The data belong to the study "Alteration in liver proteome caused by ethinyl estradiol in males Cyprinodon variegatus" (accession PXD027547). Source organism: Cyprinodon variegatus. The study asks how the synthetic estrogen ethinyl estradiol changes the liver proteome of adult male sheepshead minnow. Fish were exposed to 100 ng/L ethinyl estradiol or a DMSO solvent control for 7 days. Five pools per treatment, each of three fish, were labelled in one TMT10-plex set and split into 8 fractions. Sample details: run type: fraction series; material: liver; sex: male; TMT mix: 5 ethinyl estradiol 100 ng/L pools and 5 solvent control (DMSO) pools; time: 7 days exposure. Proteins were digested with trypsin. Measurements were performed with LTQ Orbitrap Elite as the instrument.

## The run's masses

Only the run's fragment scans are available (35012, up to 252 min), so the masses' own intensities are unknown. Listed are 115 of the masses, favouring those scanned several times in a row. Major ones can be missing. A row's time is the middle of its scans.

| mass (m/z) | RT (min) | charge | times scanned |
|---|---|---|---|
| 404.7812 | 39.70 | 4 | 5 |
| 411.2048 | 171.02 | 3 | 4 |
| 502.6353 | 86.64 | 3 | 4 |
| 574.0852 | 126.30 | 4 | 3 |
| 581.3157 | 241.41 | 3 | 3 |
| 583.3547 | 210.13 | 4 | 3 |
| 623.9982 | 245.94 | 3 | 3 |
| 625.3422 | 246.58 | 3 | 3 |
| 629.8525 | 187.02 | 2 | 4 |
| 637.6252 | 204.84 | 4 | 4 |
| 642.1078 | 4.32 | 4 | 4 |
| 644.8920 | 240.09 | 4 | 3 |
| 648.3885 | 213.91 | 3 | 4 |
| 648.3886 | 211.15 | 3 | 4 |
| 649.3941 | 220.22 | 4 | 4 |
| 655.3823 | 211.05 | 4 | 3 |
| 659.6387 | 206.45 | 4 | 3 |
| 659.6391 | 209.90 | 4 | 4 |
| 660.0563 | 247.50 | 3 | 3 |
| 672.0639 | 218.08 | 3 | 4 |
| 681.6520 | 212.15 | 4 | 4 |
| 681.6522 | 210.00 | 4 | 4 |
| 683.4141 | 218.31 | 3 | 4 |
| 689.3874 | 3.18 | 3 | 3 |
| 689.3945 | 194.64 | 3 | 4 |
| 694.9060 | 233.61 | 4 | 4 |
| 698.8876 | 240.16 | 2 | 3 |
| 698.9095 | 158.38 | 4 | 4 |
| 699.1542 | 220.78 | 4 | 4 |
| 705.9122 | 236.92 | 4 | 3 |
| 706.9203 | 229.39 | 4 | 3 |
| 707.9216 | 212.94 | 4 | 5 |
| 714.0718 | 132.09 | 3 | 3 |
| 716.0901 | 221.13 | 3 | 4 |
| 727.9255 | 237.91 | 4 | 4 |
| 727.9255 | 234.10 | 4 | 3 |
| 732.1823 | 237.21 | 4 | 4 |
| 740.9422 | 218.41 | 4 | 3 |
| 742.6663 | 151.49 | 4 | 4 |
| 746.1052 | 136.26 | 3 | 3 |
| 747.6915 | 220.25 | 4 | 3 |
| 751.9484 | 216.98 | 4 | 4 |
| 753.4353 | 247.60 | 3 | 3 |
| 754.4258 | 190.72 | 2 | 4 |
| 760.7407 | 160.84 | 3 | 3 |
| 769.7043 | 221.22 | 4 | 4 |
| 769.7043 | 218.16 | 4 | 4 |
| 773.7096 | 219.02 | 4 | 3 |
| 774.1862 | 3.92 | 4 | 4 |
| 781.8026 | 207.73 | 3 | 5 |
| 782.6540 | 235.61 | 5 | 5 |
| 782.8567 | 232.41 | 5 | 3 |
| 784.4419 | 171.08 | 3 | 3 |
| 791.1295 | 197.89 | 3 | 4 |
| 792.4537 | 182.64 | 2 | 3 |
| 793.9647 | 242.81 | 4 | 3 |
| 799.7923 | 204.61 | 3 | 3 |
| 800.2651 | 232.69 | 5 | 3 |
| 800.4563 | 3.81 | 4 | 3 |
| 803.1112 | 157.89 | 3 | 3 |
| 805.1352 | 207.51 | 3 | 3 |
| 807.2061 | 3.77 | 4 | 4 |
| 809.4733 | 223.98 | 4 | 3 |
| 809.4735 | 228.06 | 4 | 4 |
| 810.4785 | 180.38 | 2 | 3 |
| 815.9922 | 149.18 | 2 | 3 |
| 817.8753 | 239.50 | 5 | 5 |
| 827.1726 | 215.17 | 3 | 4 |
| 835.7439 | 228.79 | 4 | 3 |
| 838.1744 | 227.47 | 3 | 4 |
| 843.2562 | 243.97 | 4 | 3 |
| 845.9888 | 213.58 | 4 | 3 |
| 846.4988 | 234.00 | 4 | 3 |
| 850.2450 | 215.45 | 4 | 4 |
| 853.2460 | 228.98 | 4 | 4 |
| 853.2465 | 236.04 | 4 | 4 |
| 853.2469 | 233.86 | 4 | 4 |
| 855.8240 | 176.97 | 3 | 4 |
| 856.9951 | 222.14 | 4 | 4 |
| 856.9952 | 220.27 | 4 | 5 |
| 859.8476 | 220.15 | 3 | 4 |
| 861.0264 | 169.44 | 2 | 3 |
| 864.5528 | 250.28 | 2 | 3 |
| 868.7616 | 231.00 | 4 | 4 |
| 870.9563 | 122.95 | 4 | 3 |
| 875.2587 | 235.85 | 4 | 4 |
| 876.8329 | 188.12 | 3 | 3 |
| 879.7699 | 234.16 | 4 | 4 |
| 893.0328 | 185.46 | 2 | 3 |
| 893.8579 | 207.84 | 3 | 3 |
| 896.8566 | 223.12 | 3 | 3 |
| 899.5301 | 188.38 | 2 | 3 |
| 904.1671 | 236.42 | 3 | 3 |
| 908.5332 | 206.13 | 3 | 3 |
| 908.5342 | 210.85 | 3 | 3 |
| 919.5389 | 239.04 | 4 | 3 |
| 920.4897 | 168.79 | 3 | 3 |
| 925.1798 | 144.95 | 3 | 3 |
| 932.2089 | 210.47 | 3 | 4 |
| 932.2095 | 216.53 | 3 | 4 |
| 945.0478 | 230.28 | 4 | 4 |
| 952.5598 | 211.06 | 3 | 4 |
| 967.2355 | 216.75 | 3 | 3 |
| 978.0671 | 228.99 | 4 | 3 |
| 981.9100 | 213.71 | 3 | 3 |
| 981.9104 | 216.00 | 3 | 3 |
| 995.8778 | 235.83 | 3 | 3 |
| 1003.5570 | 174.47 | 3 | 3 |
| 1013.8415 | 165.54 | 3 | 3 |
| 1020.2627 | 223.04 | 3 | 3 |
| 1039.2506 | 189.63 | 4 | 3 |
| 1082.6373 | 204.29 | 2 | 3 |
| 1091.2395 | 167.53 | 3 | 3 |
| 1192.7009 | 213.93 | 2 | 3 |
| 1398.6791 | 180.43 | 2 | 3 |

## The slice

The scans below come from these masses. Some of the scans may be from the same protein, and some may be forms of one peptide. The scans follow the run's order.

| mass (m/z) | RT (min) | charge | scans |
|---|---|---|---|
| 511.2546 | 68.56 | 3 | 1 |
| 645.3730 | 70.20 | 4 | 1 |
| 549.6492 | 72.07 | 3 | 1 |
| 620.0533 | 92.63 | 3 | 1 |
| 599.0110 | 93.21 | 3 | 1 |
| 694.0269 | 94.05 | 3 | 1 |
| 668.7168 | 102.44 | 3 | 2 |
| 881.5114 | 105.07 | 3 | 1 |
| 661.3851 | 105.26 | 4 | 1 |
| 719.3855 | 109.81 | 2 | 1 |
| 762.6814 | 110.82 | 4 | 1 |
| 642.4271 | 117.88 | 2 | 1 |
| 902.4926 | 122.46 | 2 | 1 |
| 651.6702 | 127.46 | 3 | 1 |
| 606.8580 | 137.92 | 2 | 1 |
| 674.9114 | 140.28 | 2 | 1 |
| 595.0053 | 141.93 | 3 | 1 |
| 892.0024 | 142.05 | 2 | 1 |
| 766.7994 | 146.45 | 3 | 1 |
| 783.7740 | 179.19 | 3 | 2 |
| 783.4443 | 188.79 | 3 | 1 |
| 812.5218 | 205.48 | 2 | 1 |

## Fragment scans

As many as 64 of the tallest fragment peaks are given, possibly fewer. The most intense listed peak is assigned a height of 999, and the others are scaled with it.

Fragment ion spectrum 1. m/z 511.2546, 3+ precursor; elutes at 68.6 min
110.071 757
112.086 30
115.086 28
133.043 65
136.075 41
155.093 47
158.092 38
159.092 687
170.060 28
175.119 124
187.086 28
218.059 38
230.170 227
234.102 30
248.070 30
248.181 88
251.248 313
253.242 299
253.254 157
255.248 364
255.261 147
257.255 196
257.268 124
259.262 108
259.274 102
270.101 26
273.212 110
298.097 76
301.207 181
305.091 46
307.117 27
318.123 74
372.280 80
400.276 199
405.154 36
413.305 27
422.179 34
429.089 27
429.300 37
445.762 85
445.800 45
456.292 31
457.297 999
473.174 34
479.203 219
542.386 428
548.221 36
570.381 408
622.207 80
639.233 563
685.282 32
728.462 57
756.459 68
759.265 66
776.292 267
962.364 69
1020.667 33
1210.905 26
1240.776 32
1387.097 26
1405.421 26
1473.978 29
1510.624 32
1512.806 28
Suggested sequence: [TMT6plex]-AVGIWHC[Carbamidomethyl]GSC[Carbamidomethyl]R
Posterior probability: 0.99
Also possible: -
From: Large ribosomal subunit protein eL43 (A0A3Q2FY37)
Peaks accounted for: {"457.297": "b3", "110.071": "H immonium", "159.092": "W immonium", "639.233": "y5", "542.386": "a4", "570.381": "b4", "776.292": "y6", "230.170": "intact tag", "479.203": "y4", "400.276": "b2", "301.207": "b1", "175.119": "y1", "273.212": "a1", "622.207": "y5-NH3", "372.280": "a2", "298.097": "int HC[Carbamidomethyl]", "318.123": "y2-NH3", "962.364": "y7", "756.459": "b5", "759.265": "y6-NH3", "133.043": "C(cam) immonium", "728.462": "a5", "305.091": "int C[Carbamidomethyl]GS", "158.092": "y1-NH3", "218.059": "int C[Carbamidomethyl]G", "429.300": "a3", "405.154": "y3-NH3", "473.174": "y7-NH3^2", "422.179": "y3", "248.070": "int SC[Carbamidomethyl]", "112.086": "R-NH3 immonium", "270.101": "int HC[Carbamidomethyl]-CO"}

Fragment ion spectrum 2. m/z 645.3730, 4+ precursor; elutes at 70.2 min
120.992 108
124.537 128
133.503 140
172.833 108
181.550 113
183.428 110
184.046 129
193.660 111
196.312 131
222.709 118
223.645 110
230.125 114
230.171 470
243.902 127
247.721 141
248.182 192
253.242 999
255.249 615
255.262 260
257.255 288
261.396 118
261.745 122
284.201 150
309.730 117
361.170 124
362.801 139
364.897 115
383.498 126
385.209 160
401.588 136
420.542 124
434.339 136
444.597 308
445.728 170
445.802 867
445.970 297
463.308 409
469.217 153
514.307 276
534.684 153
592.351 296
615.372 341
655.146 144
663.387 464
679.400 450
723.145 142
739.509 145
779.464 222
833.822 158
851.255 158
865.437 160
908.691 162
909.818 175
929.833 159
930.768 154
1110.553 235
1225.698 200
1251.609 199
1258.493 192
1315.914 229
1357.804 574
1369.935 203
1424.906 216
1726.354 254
Suggested sequence: FTEK[TMT6plex]K[TMT6plex]HQISMQVAESK[TMT6plex]
Posterior probability: 0.90
Also possible: -
From: 1-acylglycerol-3-phosphate O-acyltransferase 3 (A0A3Q2D6Z4)
Peaks accounted for: {"1357.804": "b7", "230.171": "intact tag", "663.387": "y4", "679.400": "b7^2", "463.308": "y2", "615.372": "b6^2", "592.351": "y3", "779.464": "b9^2", "364.897": "b5^3", "223.645": "y2-NH3^2"}

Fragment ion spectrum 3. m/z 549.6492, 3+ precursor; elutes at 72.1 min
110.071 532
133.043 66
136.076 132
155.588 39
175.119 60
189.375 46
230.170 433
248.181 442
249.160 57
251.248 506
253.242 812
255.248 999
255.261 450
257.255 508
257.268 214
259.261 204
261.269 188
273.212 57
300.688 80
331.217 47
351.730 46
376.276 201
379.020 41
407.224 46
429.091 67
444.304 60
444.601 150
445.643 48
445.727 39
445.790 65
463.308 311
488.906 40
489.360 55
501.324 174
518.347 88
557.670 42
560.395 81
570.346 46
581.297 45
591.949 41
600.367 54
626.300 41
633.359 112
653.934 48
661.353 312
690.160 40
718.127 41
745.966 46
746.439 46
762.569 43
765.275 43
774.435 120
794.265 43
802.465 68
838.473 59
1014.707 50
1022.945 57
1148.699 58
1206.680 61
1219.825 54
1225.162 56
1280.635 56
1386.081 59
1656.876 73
Suggested sequence: [TMT6plex]-TLGC[Carbamidomethyl]LATTHSK[TMT6plex]
Posterior probability: 0.99
Also possible: -
From: 4-aminobutyrate aminotransferase (A0A3Q2EGD5)
Peaks accounted for: {"110.071": "H immonium", "230.170": "intact tag", "661.353": "b4", "463.308": "y2", "376.276": "y1", "501.324": "b3", "774.435": "b5", "633.359": "a4", "300.688": "y3^2", "802.465": "y5", "133.043": "C(cam) immonium", "444.304": "b2", "600.367": "y3", "331.217": "b1", "746.439": "a5"}

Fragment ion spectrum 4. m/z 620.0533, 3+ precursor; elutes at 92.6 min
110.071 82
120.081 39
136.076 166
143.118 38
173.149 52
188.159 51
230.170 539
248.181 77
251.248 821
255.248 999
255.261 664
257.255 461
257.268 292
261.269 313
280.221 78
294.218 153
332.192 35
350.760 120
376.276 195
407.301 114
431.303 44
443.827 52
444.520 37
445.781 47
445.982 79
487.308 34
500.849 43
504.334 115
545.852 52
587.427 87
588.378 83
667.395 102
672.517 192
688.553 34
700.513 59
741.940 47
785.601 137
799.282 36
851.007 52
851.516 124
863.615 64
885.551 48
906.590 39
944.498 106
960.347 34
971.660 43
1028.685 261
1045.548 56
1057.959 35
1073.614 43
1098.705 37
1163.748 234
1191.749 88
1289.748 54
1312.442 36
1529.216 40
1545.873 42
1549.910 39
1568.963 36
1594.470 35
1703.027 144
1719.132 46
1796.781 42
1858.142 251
Suggested sequence: [TMT6plex]-K[TMT6plex]LLTGGYYQK[TMT6plex]
Posterior probability: 0.99
Also possible: -
From: 4-aminobutyrate aminotransferase (A0A3Q2EGD5)
Peaks accounted for: {"230.170": "intact tag", "1028.685": "b6", "1858.142": "prec", "1163.748": "a7", "376.276": "y1", "672.517": "a2", "136.076": "Y immonium", "294.218": "b1^2", "785.601": "a3", "350.760": "b2^2", "504.334": "y2", "407.301": "b3^2", "944.498": "y6", "667.395": "y3", "1191.749": "b7", "587.427": "b1", "700.513": "b2", "1045.548": "y7", "741.940": "b9^2", "971.660": "b5", "487.308": "y2-NH3"}

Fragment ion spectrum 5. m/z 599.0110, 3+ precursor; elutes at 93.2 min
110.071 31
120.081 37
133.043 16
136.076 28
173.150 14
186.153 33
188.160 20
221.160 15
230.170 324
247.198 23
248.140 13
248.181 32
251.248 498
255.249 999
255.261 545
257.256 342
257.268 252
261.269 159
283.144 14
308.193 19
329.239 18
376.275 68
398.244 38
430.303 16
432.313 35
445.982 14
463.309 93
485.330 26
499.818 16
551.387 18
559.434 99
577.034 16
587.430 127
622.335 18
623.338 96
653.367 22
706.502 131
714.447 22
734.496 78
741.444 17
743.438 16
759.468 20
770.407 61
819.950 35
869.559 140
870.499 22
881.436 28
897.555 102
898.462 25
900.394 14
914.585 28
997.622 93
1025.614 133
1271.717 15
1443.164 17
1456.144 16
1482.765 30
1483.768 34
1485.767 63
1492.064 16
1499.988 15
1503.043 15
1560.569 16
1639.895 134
Suggested sequence: [TMT6plex]-K[TMT6plex]FYQFC[Carbamidomethyl]SK[TMT6plex]
Posterior probability: 0.99
Also possible: -
From: Glucuronokinase with putative uridyl pyrophosphorylase (A0A3Q2CA97)
Peaks accounted for: {"230.170": "intact tag", "869.559": "a3", "1025.614": "b4", "706.502": "a2", "587.430": "b1", "897.555": "b3", "559.434": "a1", "623.338": "y3", "997.622": "a4", "463.309": "y2", "734.496": "b2", "376.275": "y1", "770.407": "y4", "120.081": "F immonium", "136.076": "Y immonium", "881.436": "y5-NH3", "898.462": "y5", "133.043": "C(cam) immonium"}

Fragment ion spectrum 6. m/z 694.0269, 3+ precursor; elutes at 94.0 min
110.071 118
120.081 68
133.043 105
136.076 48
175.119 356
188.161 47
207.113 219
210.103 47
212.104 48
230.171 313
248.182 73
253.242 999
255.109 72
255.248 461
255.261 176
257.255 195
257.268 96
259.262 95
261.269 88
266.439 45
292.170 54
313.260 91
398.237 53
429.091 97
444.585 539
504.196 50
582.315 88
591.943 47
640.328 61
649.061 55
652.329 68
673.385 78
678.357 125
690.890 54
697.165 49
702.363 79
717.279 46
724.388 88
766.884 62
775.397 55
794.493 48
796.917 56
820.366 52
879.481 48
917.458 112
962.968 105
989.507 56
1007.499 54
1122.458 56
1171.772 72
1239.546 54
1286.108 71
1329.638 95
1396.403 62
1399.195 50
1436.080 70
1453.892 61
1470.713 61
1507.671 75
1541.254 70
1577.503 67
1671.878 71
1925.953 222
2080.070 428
Suggested sequence: K[TMT6plex]WEEDRETVFAGLDR
Posterior probability: 0.70
Also possible: [TMT6plex]-KWEEDRETVFAGLDR (0.20)
From: 1-acylglycerol-3-phosphate O-acyltransferase 3 (A0A3Q2D6Z4)
Peaks accounted for under the best match: {"2080.070": "prec", "175.119": "y1", "230.171": "intact tag", "678.357": "y6", "917.458": "b5", "582.315": "y10^2", "673.385": "b3", "120.081": "F immonium", "652.329": "b8^2", "766.884": "b10-NH3^2", "989.507": "y9-H2O", "775.397": "b10^2"}

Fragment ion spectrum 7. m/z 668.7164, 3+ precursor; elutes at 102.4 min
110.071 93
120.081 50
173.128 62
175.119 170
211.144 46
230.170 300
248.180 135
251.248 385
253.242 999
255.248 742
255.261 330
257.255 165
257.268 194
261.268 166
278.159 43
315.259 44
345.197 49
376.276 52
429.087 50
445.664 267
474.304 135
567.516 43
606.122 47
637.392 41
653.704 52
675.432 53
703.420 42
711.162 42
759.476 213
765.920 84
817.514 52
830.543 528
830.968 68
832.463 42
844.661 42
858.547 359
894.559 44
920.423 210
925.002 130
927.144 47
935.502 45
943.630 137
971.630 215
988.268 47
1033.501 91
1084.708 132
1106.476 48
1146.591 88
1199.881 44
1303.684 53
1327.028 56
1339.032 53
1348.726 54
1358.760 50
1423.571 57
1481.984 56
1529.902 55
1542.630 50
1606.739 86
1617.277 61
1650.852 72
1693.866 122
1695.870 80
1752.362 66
Suggested sequence: [TMT6plex]-DK[TMT6plex]GVLLGGC[Carbamidomethyl]GDVSIR
Posterior probability: 0.99
Also possible: -
From: 4-aminobutyrate aminotransferase (A0A3Q2EGD5)
Peaks accounted for: {"830.543": "a4", "858.547": "b4", "230.170": "intact tag", "971.630": "b5", "759.476": "b3", "920.423": "y9", "175.119": "y1", "943.630": "a5", "474.304": "y4", "1084.708": "b6", "1033.501": "y10", "1146.591": "y11", "765.920": "b11^2", "345.197": "b1"}

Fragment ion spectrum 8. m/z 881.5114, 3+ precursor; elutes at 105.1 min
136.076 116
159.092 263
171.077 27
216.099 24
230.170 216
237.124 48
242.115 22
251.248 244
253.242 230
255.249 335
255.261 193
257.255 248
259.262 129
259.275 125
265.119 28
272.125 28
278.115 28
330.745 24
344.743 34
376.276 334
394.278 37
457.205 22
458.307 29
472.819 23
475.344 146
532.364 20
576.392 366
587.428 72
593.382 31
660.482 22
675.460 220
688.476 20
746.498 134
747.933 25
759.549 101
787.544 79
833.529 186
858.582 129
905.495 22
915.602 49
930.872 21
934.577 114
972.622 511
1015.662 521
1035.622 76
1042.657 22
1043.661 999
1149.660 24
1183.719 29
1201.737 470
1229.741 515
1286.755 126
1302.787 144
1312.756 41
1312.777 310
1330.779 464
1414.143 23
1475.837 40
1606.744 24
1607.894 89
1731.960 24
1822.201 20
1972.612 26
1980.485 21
Suggested sequence: [TMT6plex]-K[TMT6plex]TVAGGAWTYNTTSAVTVK[TMT6plex]
Posterior probability: 0.99
Also possible: -
From: Large ribosomal subunit protein eL43 (A0A3Q2FY37)
Peaks accounted for: {"1043.661": "b7", "1015.662": "a7", "1229.741": "b8", "972.622": "b6", "1330.779": "b9", "576.392": "y3", "376.276": "y1", "1312.777": "b9-H2O", "159.092": "W immonium", "675.460": "y4", "230.170": "intact tag", "833.529": "y6", "475.344": "y2", "1302.787": "a9", "746.498": "y5", "858.582": "b4", "136.076": "Y immonium", "934.577": "y7", "759.549": "a3", "1607.894": "b11", "787.544": "b3", "1035.622": "y8", "587.428": "b1", "915.602": "b5", "237.124": "int TY-CO", "1475.837": "b10-H2O", "394.278": "b3^2", "344.743": "b2^2", "458.307": "b5^2", "265.119": "int TY", "278.115": "int YN", "216.099": "int NT", "1149.660": "y9", "660.482": "a2", "905.495": "b13^2", "688.476": "b2"}

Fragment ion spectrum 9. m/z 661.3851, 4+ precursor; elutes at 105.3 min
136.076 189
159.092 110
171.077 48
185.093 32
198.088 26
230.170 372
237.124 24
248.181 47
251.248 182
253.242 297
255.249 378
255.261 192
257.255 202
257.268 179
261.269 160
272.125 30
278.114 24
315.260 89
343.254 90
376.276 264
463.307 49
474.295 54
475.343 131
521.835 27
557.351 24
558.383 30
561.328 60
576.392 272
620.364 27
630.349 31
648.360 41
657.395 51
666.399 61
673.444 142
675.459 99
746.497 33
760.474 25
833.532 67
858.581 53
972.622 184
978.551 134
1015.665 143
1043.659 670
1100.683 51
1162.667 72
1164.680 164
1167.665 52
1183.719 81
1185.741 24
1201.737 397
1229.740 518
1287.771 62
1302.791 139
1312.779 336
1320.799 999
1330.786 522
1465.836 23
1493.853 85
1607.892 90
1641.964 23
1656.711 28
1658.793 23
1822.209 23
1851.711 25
Same neutral mass as scan 8, in a different charge state and at about the same time. Shared peaks include scan 8's b9, b11, y1, y2, y3, y4, y5 and y6.
Suggested sequence: [TMT6plex]-K[TMT6plex]TVAGGAWTYNTTSAVTVK[TMT6plex]
Posterior probability: 0.99
Also possible: -
From: Large ribosomal subunit protein eL43 (A0A3Q2FY37)
Peaks accounted for: {"1043.659": "b7", "1330.786": "b9", "1229.740": "b8", "1201.737": "a8", "230.170": "intact tag", "1312.779": "b9-H2O", "576.392": "y3", "376.276": "y1", "136.076": "Y immonium", "972.622": "b6", "1015.665": "a7", "1302.791": "a9", "475.343": "y2", "159.092": "W immonium", "675.459": "y4", "1607.892": "b11", "1493.853": "b10", "833.532": "y6", "858.581": "b4", "648.360": "y10-NH3^2", "746.497": "y5", "558.383": "y3-H2O", "278.114": "int YN"}
Likely co-fragmented peptide: [TMT6plex]-IMSSPLSK[TMT6plex] (2+), giving y2 463.307, b2 474.295, b3 561.328, y4 673.444, y5 760.474, y7 978.551

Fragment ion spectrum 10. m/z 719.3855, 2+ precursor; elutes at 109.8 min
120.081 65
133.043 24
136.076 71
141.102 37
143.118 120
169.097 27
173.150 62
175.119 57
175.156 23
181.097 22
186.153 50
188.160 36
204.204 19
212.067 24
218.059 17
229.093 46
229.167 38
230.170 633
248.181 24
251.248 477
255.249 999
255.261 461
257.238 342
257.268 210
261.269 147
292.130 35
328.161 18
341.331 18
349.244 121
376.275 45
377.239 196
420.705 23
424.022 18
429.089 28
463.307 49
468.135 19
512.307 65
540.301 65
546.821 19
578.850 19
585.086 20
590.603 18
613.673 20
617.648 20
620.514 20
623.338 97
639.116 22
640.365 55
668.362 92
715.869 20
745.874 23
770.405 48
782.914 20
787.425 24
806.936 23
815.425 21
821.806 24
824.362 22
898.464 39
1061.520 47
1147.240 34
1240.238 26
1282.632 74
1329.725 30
Against scan 5, the neutral mass is about 357.25 Da lighter. The peaks in common include scan 5's y1, y2, y3, y4 and y5. Shifted by that mass: that scan's b2 to 377.239 (b1 here), b3 to 540.301 (b2 here), b4 to 668.362 (b3 here).
Suggested sequence: [TMT6plex]-FYQFC[Carbamidomethyl]SK[TMT6plex]
Posterior probability: 0.99
Also possible: -
From: Glucuronokinase with putative uridyl pyrophosphorylase (A0A3Q2CA97)
Peaks accounted for: {"230.170": "intact tag", "377.239": "b1", "349.244": "a1", "623.338": "y3", "668.362": "b3", "136.076": "Y immonium", "512.307": "a2", "120.081": "F immonium", "540.301": "b2", "640.365": "a3", "463.307": "y2", "770.405": "y4", "1061.520": "y6", "376.275": "y1", "898.464": "y5", "133.043": "C(cam) immonium", "815.425": "b4"}

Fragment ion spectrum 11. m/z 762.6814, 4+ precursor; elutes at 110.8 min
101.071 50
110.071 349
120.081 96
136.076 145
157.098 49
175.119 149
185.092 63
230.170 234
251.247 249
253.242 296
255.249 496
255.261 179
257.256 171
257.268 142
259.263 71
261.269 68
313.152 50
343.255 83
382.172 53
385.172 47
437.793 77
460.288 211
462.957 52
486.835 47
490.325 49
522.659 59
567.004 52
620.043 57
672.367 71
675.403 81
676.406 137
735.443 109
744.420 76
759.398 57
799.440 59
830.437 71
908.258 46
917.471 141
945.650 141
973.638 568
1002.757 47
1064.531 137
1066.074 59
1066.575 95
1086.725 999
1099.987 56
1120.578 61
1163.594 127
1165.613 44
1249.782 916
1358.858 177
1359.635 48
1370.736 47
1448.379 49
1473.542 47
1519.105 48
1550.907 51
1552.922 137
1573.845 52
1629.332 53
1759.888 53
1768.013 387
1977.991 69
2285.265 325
Suggested sequence: [TMT6plex]-K[TMT6plex]VTSVIYHPSQSVVFSASPDATIR
Posterior probability: 0.99
Also possible: -
From: Pre-mRNA-processing factor 19 (A0A3Q2CVW4)
Peaks accounted for: {"1086.725": "b6", "1249.782": "b7", "973.638": "b5", "1768.013": "b12-H2O", "110.071": "H immonium", "230.170": "intact tag", "460.288": "y4", "175.119": "y1", "136.076": "Y immonium", "917.471": "y9", "945.650": "a5", "1064.531": "y10", "1552.922": "b10-H2O", "1163.594": "y11", "120.081": "F immonium", "437.793": "b4^2", "672.367": "y6", "830.437": "y8", "185.092": "int PS", "759.398": "y7", "567.004": "b11^3", "462.957": "b8^3", "101.071": "Q immonium", "313.152": "int PSQ", "157.098": "int PS-CO", "385.172": "int PDAT"}

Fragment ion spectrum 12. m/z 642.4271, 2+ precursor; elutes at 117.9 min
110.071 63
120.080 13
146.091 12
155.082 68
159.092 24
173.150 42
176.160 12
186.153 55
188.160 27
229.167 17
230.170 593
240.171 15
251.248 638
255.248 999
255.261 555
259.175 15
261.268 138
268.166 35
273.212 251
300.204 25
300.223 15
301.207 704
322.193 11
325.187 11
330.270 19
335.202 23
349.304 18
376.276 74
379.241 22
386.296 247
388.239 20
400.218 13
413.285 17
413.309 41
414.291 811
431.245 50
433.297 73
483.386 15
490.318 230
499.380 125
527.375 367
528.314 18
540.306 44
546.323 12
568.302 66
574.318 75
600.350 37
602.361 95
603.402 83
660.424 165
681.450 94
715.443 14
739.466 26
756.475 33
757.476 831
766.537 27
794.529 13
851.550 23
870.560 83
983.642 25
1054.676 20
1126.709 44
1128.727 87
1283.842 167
Suggested sequence: [TMT6plex]-ALLPGIGGK[TMT6plex]
Posterior probability: 0.99
Also possible: -
From: Glucuronokinase with putative uridyl pyrophosphorylase (A0A3Q2CA97)
Peaks accounted for: {"757.476": "y6", "414.291": "b2", "301.207": "b1", "230.170": "intact tag", "527.375": "b3", "273.212": "a1", "386.296": "a2", "490.318": "y3", "1283.842": "prec", "660.424": "y5", "499.380": "a3", "681.450": "b5", "870.560": "y7", "603.402": "y4", "376.276": "y1", "433.297": "y2", "155.082": "int PG", "268.166": "int LPG", "766.537": "a6", "983.642": "y8", "851.550": "b7", "379.241": "y6^2", "794.529": "b6", "325.187": "int PGIG"}

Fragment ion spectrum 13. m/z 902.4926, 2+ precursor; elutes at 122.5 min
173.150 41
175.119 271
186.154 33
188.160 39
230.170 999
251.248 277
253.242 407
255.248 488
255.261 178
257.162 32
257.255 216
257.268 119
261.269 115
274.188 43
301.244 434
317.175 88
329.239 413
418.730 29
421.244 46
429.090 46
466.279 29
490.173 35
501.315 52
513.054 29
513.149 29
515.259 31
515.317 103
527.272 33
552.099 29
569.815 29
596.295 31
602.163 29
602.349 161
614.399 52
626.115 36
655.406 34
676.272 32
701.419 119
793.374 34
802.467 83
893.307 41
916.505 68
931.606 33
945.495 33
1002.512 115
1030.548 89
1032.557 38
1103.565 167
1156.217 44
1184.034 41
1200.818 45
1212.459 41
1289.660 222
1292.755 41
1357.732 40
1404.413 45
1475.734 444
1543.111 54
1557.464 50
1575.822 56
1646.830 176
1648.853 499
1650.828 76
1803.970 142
Suggested sequence: [TMT6plex]-VWSVTGGNC[Carbamidomethyl]IQVVR
Posterior probability: 0.99
Also possible: -
From: Pre-mRNA-processing factor 19 (A0A3Q2CVW4)
Peaks accounted for: {"230.170": "intact tag", "1475.734": "y13", "301.244": "a1", "329.239": "b1", "175.119": "y1", "1289.660": "y12", "1103.565": "y10", "602.349": "b3", "1803.970": "prec", "701.419": "b4", "1002.512": "y9", "515.317": "b2", "1030.548": "b8", "802.467": "b5", "916.505": "b7", "614.399": "y5", "501.315": "y4", "274.188": "y2", "945.495": "y8", "257.162": "y2-NH3"}

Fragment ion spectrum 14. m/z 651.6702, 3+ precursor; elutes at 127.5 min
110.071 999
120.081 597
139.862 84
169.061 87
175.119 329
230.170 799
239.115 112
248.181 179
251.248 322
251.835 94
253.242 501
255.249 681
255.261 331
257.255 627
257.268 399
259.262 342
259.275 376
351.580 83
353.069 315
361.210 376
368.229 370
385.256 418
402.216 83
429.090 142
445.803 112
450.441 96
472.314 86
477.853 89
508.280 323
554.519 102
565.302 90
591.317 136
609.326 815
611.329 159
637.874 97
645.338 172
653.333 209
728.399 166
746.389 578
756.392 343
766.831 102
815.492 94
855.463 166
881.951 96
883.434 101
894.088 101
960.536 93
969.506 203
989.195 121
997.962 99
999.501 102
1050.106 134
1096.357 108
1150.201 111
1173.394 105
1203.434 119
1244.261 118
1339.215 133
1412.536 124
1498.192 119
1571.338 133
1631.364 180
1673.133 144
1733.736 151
Suggested sequence: [TMT6plex]-MFTFVNTHTMEPLR
Posterior probability: 0.99
Also possible: -
From: Zona pellucida sperm-binding protein 4 (A0A3Q2FKU6)
Peaks accounted for: {"110.071": "H immonium", "609.326": "b3", "230.170": "intact tag", "120.081": "F immonium", "746.389": "y6", "385.256": "y3", "361.210": "b1", "368.229": "y3-NH3", "756.392": "b4", "175.119": "y1", "508.280": "b2", "969.506": "b6", "645.338": "y5", "728.399": "a4", "855.463": "b5", "591.317": "b3-H2O"}

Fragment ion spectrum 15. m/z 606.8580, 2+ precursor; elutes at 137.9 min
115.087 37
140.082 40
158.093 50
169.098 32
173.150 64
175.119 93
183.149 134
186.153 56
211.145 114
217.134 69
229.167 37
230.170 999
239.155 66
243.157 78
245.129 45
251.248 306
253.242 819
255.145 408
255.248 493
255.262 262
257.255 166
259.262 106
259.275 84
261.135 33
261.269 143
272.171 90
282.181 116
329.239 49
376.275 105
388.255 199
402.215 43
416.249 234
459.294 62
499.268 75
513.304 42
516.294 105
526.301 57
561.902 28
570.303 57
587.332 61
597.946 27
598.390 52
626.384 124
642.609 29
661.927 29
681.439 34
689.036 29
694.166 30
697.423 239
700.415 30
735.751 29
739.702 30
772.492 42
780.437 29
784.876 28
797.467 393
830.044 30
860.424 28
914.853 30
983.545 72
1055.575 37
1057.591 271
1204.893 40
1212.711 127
Suggested sequence: [TMT6plex]-WPIAPFPR
Posterior probability: 0.99
Also possible: -
From: 4-aminobutyrate aminotransferase (A0A3Q2EGD5)
Peaks accounted for: {"230.170": "intact tag", "255.145": "y2-NH3", "797.467": "y7", "697.423": "b4", "416.249": "b1", "388.255": "a1", "1212.711": "prec", "626.384": "b3", "282.181": "int PIA", "516.294": "y4", "175.119": "y1", "272.171": "y2", "499.268": "y4-NH3", "587.332": "y5", "570.303": "y5-NH3", "526.301": "int PIAPF", "598.390": "a3", "158.093": "y1-NH3", "402.215": "y3-NH3", "513.304": "b2", "700.415": "y6", "780.437": "y7-NH3"}

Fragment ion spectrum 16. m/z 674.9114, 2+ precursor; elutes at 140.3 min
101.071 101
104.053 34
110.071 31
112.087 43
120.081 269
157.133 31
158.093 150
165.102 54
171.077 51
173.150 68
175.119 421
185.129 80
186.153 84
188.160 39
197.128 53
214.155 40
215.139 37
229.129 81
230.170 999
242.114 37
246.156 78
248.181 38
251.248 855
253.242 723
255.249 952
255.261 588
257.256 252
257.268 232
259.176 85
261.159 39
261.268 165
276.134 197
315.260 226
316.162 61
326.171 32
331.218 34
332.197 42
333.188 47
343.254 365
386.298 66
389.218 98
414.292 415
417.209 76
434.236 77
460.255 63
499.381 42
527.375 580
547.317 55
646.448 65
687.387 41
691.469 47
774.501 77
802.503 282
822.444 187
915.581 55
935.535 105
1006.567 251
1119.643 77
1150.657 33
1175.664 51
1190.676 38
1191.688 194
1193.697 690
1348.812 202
Suggested sequence: [TMT6plex]-LALFQITSAR
Posterior probability: 0.99
Also possible: -
From: Kininogen-1-like (A0A3Q2GHY2)
Peaks accounted for: {"230.170": "intact tag", "527.375": "b3", "175.119": "y1", "414.292": "b2", "343.254": "b1", "802.503": "b5", "120.081": "F immonium", "1006.567": "y9", "315.260": "a1", "1348.812": "prec", "822.444": "y7", "158.093": "y1-NH3", "935.535": "y8", "101.071": "Q immonium", "389.218": "int LFQ", "229.129": "y2-NH3", "246.156": "y2", "434.236": "y4", "417.209": "y4-NH3", "386.298": "a2", "460.255": "int ALFQ", "316.162": "y3-NH3", "547.317": "y5", "915.581": "b6", "333.188": "y3", "112.087": "R-NH3 immonium", "499.381": "a3", "332.197": "int ALF"}

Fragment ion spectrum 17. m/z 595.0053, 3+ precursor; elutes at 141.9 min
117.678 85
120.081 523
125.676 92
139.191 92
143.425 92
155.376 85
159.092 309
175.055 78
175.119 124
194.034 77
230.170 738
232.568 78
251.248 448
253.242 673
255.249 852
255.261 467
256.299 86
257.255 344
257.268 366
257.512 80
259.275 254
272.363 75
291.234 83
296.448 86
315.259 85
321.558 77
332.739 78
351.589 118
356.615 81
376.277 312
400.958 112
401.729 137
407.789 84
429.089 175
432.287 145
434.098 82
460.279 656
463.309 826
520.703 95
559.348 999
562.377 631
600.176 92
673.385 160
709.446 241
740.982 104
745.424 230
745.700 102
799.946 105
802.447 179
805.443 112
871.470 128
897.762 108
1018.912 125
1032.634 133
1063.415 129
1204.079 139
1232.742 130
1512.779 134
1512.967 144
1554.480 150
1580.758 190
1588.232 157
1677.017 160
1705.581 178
Suggested sequence: [TMT6plex]-MVVWGSNAFVSK[TMT6plex]
Posterior probability: 0.99
Also possible: -
From: Biphenyl hydrolase like (BPHL, A0A3Q2G0Q8)
Peaks accounted for: {"559.348": "b3", "463.309": "y2", "230.170": "intact tag", "460.279": "b2", "562.377": "y3", "120.081": "F immonium", "376.277": "y1", "159.092": "W immonium", "709.446": "y4", "745.424": "b4", "802.447": "b5", "432.287": "a2", "871.470": "b6-H2O"}

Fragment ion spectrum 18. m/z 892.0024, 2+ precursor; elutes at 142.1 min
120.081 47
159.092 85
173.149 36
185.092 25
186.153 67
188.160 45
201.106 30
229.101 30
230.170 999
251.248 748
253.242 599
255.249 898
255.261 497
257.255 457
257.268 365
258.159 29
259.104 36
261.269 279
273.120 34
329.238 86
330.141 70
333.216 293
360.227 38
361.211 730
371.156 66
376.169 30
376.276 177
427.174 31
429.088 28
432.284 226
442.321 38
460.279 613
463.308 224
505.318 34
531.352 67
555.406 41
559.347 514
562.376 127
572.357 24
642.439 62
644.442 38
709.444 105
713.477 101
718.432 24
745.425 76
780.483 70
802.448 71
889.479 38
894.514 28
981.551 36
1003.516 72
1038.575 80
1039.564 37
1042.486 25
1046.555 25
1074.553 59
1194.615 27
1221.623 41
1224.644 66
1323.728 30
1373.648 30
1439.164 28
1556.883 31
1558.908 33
The same neutral mass as scan 17, at another charge and at about the same time. Shared peaks include scan 17's b2, b3, b4, b5, y1, y2, y3 and y4.
Suggested sequence: [TMT6plex]-MVVWGSNAFVSK[TMT6plex]
Posterior probability: 0.99
Also possible: -
From: Biphenyl hydrolase like (BPHL, A0A3Q2G0Q8)
Peaks accounted for: {"230.170": "intact tag", "361.211": "b1", "460.279": "b2", "559.347": "b3", "333.216": "a1", "432.284": "a2", "463.308": "y2", "376.276": "y1", "562.376": "y3", "709.444": "y4", "159.092": "W immonium", "1038.575": "y8", "745.425": "b4", "1003.516": "b7", "802.448": "b5", "780.483": "y5", "330.141": "int GSNA", "531.352": "a3", "1224.644": "y9", "1074.553": "b8", "120.081": "F immonium", "1221.623": "b9", "889.479": "b6", "981.551": "y7", "259.104": "int GSN", "273.120": "int SNA", "1323.728": "y10", "894.514": "y6"}

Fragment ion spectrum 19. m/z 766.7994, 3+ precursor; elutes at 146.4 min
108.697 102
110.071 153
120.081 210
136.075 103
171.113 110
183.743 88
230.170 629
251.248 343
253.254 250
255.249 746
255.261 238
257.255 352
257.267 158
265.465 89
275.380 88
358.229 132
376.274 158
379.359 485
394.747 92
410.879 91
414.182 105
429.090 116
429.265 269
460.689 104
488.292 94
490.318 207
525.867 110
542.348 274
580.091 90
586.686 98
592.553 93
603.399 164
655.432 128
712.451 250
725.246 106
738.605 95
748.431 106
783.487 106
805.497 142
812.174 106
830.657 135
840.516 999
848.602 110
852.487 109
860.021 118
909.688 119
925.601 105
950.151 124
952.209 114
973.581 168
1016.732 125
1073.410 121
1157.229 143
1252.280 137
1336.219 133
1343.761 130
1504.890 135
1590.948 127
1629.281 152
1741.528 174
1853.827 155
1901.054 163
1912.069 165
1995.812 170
Suggested sequence: [TMT6plex]-QALLGAGLTLGTPATTINK[TMT6plex]
Posterior probability: 0.99
Also possible: -
From: acetyl-CoA C-acetyltransferase (A0A3Q2DB27)
Peaks accounted for: {"840.516": "b7", "230.170": "intact tag", "542.348": "b3", "429.265": "b2", "712.451": "b5", "490.318": "y2", "973.581": "y7", "603.399": "y3", "376.274": "y1", "805.497": "y5", "358.229": "b1", "655.432": "b4", "783.487": "b6"}

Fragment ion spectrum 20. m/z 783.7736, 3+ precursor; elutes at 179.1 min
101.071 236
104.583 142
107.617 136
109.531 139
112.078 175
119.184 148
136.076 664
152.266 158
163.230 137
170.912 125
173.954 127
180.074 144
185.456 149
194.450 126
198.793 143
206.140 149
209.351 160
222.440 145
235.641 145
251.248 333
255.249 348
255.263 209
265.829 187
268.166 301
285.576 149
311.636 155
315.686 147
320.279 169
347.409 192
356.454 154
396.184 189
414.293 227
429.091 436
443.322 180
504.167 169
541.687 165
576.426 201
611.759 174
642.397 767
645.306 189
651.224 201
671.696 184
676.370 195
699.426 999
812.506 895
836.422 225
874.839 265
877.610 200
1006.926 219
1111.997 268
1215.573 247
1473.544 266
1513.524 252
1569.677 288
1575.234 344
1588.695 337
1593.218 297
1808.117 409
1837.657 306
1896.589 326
Suggested sequence: [TMT6plex]-ALLN[Deamidated]GLYELQAQYPGLLSR
Posterior probability: 0.25
Also possible: none of these (0.75)
From: 4-aminobutyrate aminotransferase (A0A3Q2EGD5), if the peptide is right
Peaks accounted for: {"699.426": "b5", "812.506": "b6", "642.397": "b4", "136.076": "Y immonium", "268.166": "int PGL", "101.071": "Q immonium", "414.293": "b2"}

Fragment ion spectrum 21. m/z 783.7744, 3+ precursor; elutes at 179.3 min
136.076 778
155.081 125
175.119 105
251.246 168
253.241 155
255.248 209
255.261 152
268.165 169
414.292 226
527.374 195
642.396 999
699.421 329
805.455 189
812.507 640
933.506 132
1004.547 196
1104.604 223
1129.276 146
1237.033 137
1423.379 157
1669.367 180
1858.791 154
Suggested sequence: [TMT6plex]-ALLN[Deamidated]GLYELQAQYPGLLSR
Posterior probability: 0.95
Also possible: -
From: 4-aminobutyrate aminotransferase (A0A3Q2EGD5)
Peaks accounted for: {"642.396": "b4", "136.076": "Y immonium", "812.507": "b6", "699.421": "b5", "414.292": "b2", "1104.604": "b8", "1004.547": "y9", "527.374": "b3", "805.455": "y7", "268.165": "int PGL", "933.506": "y8", "155.081": "int PG", "175.119": "y1"}

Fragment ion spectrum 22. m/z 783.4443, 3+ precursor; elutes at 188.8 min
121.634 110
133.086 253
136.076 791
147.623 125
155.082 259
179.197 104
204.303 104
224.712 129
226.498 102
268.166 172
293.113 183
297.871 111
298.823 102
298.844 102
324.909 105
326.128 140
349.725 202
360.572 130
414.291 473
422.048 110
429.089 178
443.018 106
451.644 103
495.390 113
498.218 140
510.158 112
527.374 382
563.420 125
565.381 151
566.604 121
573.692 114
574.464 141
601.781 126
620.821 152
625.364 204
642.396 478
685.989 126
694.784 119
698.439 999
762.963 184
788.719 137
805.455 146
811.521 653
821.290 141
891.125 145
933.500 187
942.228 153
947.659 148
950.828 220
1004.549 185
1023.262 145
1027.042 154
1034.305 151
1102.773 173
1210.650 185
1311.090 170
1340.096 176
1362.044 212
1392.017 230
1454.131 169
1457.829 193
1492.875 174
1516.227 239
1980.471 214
Against scan 21, the neutral mass is about 0.99 Da lighter. Recurring here: scan 21's b2, b3, y7 and y9. Moved by the same mass: that scan's b5 to 698.439, b6 to 811.521.
Suggested sequence: [TMT6plex]-ALLNGLYELQAQYPGLLSR
Posterior probability: 0.90
Also possible: -
From: 4-aminobutyrate aminotransferase (A0A3Q2EGD5)
Peaks accounted for: {"698.439": "b5", "136.076": "Y immonium", "811.521": "b6", "642.396": "y6", "414.291": "b2", "527.374": "b3", "625.364": "y6-NH3", "1004.549": "y9", "268.166": "int PGL", "805.455": "y7"}

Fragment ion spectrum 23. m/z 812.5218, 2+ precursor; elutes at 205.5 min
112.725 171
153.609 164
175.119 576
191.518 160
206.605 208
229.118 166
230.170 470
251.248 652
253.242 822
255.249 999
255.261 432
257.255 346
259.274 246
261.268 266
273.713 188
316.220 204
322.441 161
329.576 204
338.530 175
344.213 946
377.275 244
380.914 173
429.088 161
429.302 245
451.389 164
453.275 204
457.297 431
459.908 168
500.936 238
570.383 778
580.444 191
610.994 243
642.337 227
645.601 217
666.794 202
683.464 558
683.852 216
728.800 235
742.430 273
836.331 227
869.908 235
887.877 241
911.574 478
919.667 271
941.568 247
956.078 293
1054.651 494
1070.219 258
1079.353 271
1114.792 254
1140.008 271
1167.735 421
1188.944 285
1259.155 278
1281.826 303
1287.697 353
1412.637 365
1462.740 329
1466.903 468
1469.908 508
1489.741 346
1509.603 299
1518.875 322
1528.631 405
Suggested sequence: [TMT6plex]-NLLLVEVLNVIR
Posterior probability: 0.99
Also possible: -
From: 4-aminobutyrate aminotransferase (A0A3Q2EGD5)
Peaks accounted for: {"344.213": "b1", "570.383": "b3", "175.119": "y1", "683.464": "b4", "1054.651": "y9", "911.574": "b6", "230.170": "intact tag", "457.297": "b2", "1167.735": "y10", "941.568": "y8", "429.302": "a2", "316.220": "a1"}

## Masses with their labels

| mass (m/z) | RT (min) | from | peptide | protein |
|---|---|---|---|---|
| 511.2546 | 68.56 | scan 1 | [TMT6plex]-AVGIWHC[Carbamidomethyl]GSC[Carbamidomethyl]R | Large ribosomal subunit protein eL43 (A0A3Q2FY37) |
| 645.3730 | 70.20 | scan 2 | FTEK[TMT6plex]K[TMT6plex]HQISMQVAESK[TMT6plex] | 1-acylglycerol-3-phosphate O-acyltransferase 3 (A0A3Q2D6Z4) |
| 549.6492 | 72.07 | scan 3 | [TMT6plex]-TLGC[Carbamidomethyl]LATTHSK[TMT6plex] | 4-aminobutyrate aminotransferase (A0A3Q2EGD5) |
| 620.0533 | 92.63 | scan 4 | [TMT6plex]-K[TMT6plex]LLTGGYYQK[TMT6plex] | 4-aminobutyrate aminotransferase (A0A3Q2EGD5) |
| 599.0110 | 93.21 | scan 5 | [TMT6plex]-K[TMT6plex]FYQFC[Carbamidomethyl]SK[TMT6plex] | Glucuronokinase with putative uridyl pyrophosphorylase (A0A3Q2CA97) |
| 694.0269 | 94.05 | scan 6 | K[TMT6plex]WEEDRETVFAGLDR (site uncertain) | 1-acylglycerol-3-phosphate O-acyltransferase 3 (A0A3Q2D6Z4) |
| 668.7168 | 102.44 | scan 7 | [TMT6plex]-DK[TMT6plex]GVLLGGC[Carbamidomethyl]GDVSIR | 4-aminobutyrate aminotransferase (A0A3Q2EGD5) |
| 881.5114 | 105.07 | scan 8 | [TMT6plex]-K[TMT6plex]TVAGGAWTYNTTSAVTVK[TMT6plex] | Large ribosomal subunit protein eL43 (A0A3Q2FY37) |
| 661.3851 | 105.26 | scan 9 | [TMT6plex]-K[TMT6plex]TVAGGAWTYNTTSAVTVK[TMT6plex] | Large ribosomal subunit protein eL43 (A0A3Q2FY37) |
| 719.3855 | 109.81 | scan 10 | [TMT6plex]-FYQFC[Carbamidomethyl]SK[TMT6plex] | Glucuronokinase with putative uridyl pyrophosphorylase (A0A3Q2CA97) |
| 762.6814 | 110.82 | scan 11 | [TMT6plex]-K[TMT6plex]VTSVIYHPSQSVVFSASPDATIR | Pre-mRNA-processing factor 19 (A0A3Q2CVW4) |
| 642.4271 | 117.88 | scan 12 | [TMT6plex]-ALLPGIGGK[TMT6plex] | Glucuronokinase with putative uridyl pyrophosphorylase (A0A3Q2CA97) |
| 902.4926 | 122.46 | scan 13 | [TMT6plex]-VWSVTGGNC[Carbamidomethyl]IQVVR | Pre-mRNA-processing factor 19 (A0A3Q2CVW4) |
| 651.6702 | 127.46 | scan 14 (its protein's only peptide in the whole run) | [TMT6plex]-MFTFVNTHTMEPLR | Zona pellucida sperm-binding protein 4 (A0A3Q2FKU6) (rests on one peptide) |
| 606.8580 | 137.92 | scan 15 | [TMT6plex]-WPIAPFPR | 4-aminobutyrate aminotransferase (A0A3Q2EGD5) |
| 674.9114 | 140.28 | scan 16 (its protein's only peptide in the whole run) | [TMT6plex]-LALFQITSAR | Kininogen-1-like (A0A3Q2GHY2) (rests on one peptide) |
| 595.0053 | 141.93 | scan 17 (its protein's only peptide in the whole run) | [TMT6plex]-MVVWGSNAFVSK[TMT6plex] | BPHL (rests on one peptide) |
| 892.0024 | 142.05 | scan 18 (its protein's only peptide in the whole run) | [TMT6plex]-MVVWGSNAFVSK[TMT6plex] | BPHL (rests on one peptide) |
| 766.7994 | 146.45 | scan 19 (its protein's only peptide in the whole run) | [TMT6plex]-QALLGAGLTLGTPATTINK[TMT6plex] | acetyl-CoA C-acetyltransferase (A0A3Q2DB27) (rests on one peptide) |
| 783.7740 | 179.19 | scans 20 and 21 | [TMT6plex]-ALLN[Deamidated]GLYELQAQYPGLLSR | 4-aminobutyrate aminotransferase (A0A3Q2EGD5) |
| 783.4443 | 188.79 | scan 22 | [TMT6plex]-ALLNGLYELQAQYPGLLSR | 4-aminobutyrate aminotransferase (A0A3Q2EGD5) |
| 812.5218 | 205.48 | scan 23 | [TMT6plex]-NLLLVEVLNVIR | 4-aminobutyrate aminotransferase (A0A3Q2EGD5) |

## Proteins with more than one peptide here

- Scans 1, 8 and 9: 2 peptides of Large ribosomal subunit protein eL43 (A0A3Q2FY37). These scans cover residues 51-80 of its 92 residues.
- Scans 2 and 6: 2 peptides of 1-acylglycerol-3-phosphate O-acyltransferase 3 (A0A3Q2D6Z4). These scans cover residues 147-161 and 180-195 of its 377 residues.
- Scans 3, 4, 7, 15, 21, 22 and 23: 6 peptides of 4-aminobutyrate aminotransferase (A0A3Q2EGD5). These scans cover residues 38-48, 60-67, 175-184, 206-217, 231-249 and 276-290 of its 317 residues. Scan 20 may belong here too.
- Scans 5, 10 and 12: 3 peptides of Glucuronokinase with putative uridyl pyrophosphorylase (A0A3Q2CA97). These scans cover residues 16-24 and 309-316 of its 536 residues.
- Scans 11 and 13: 2 peptides of Pre-mRNA-processing factor 19 (A0A3Q2CVW4). These scans cover residues 267-304 of its 505 residues.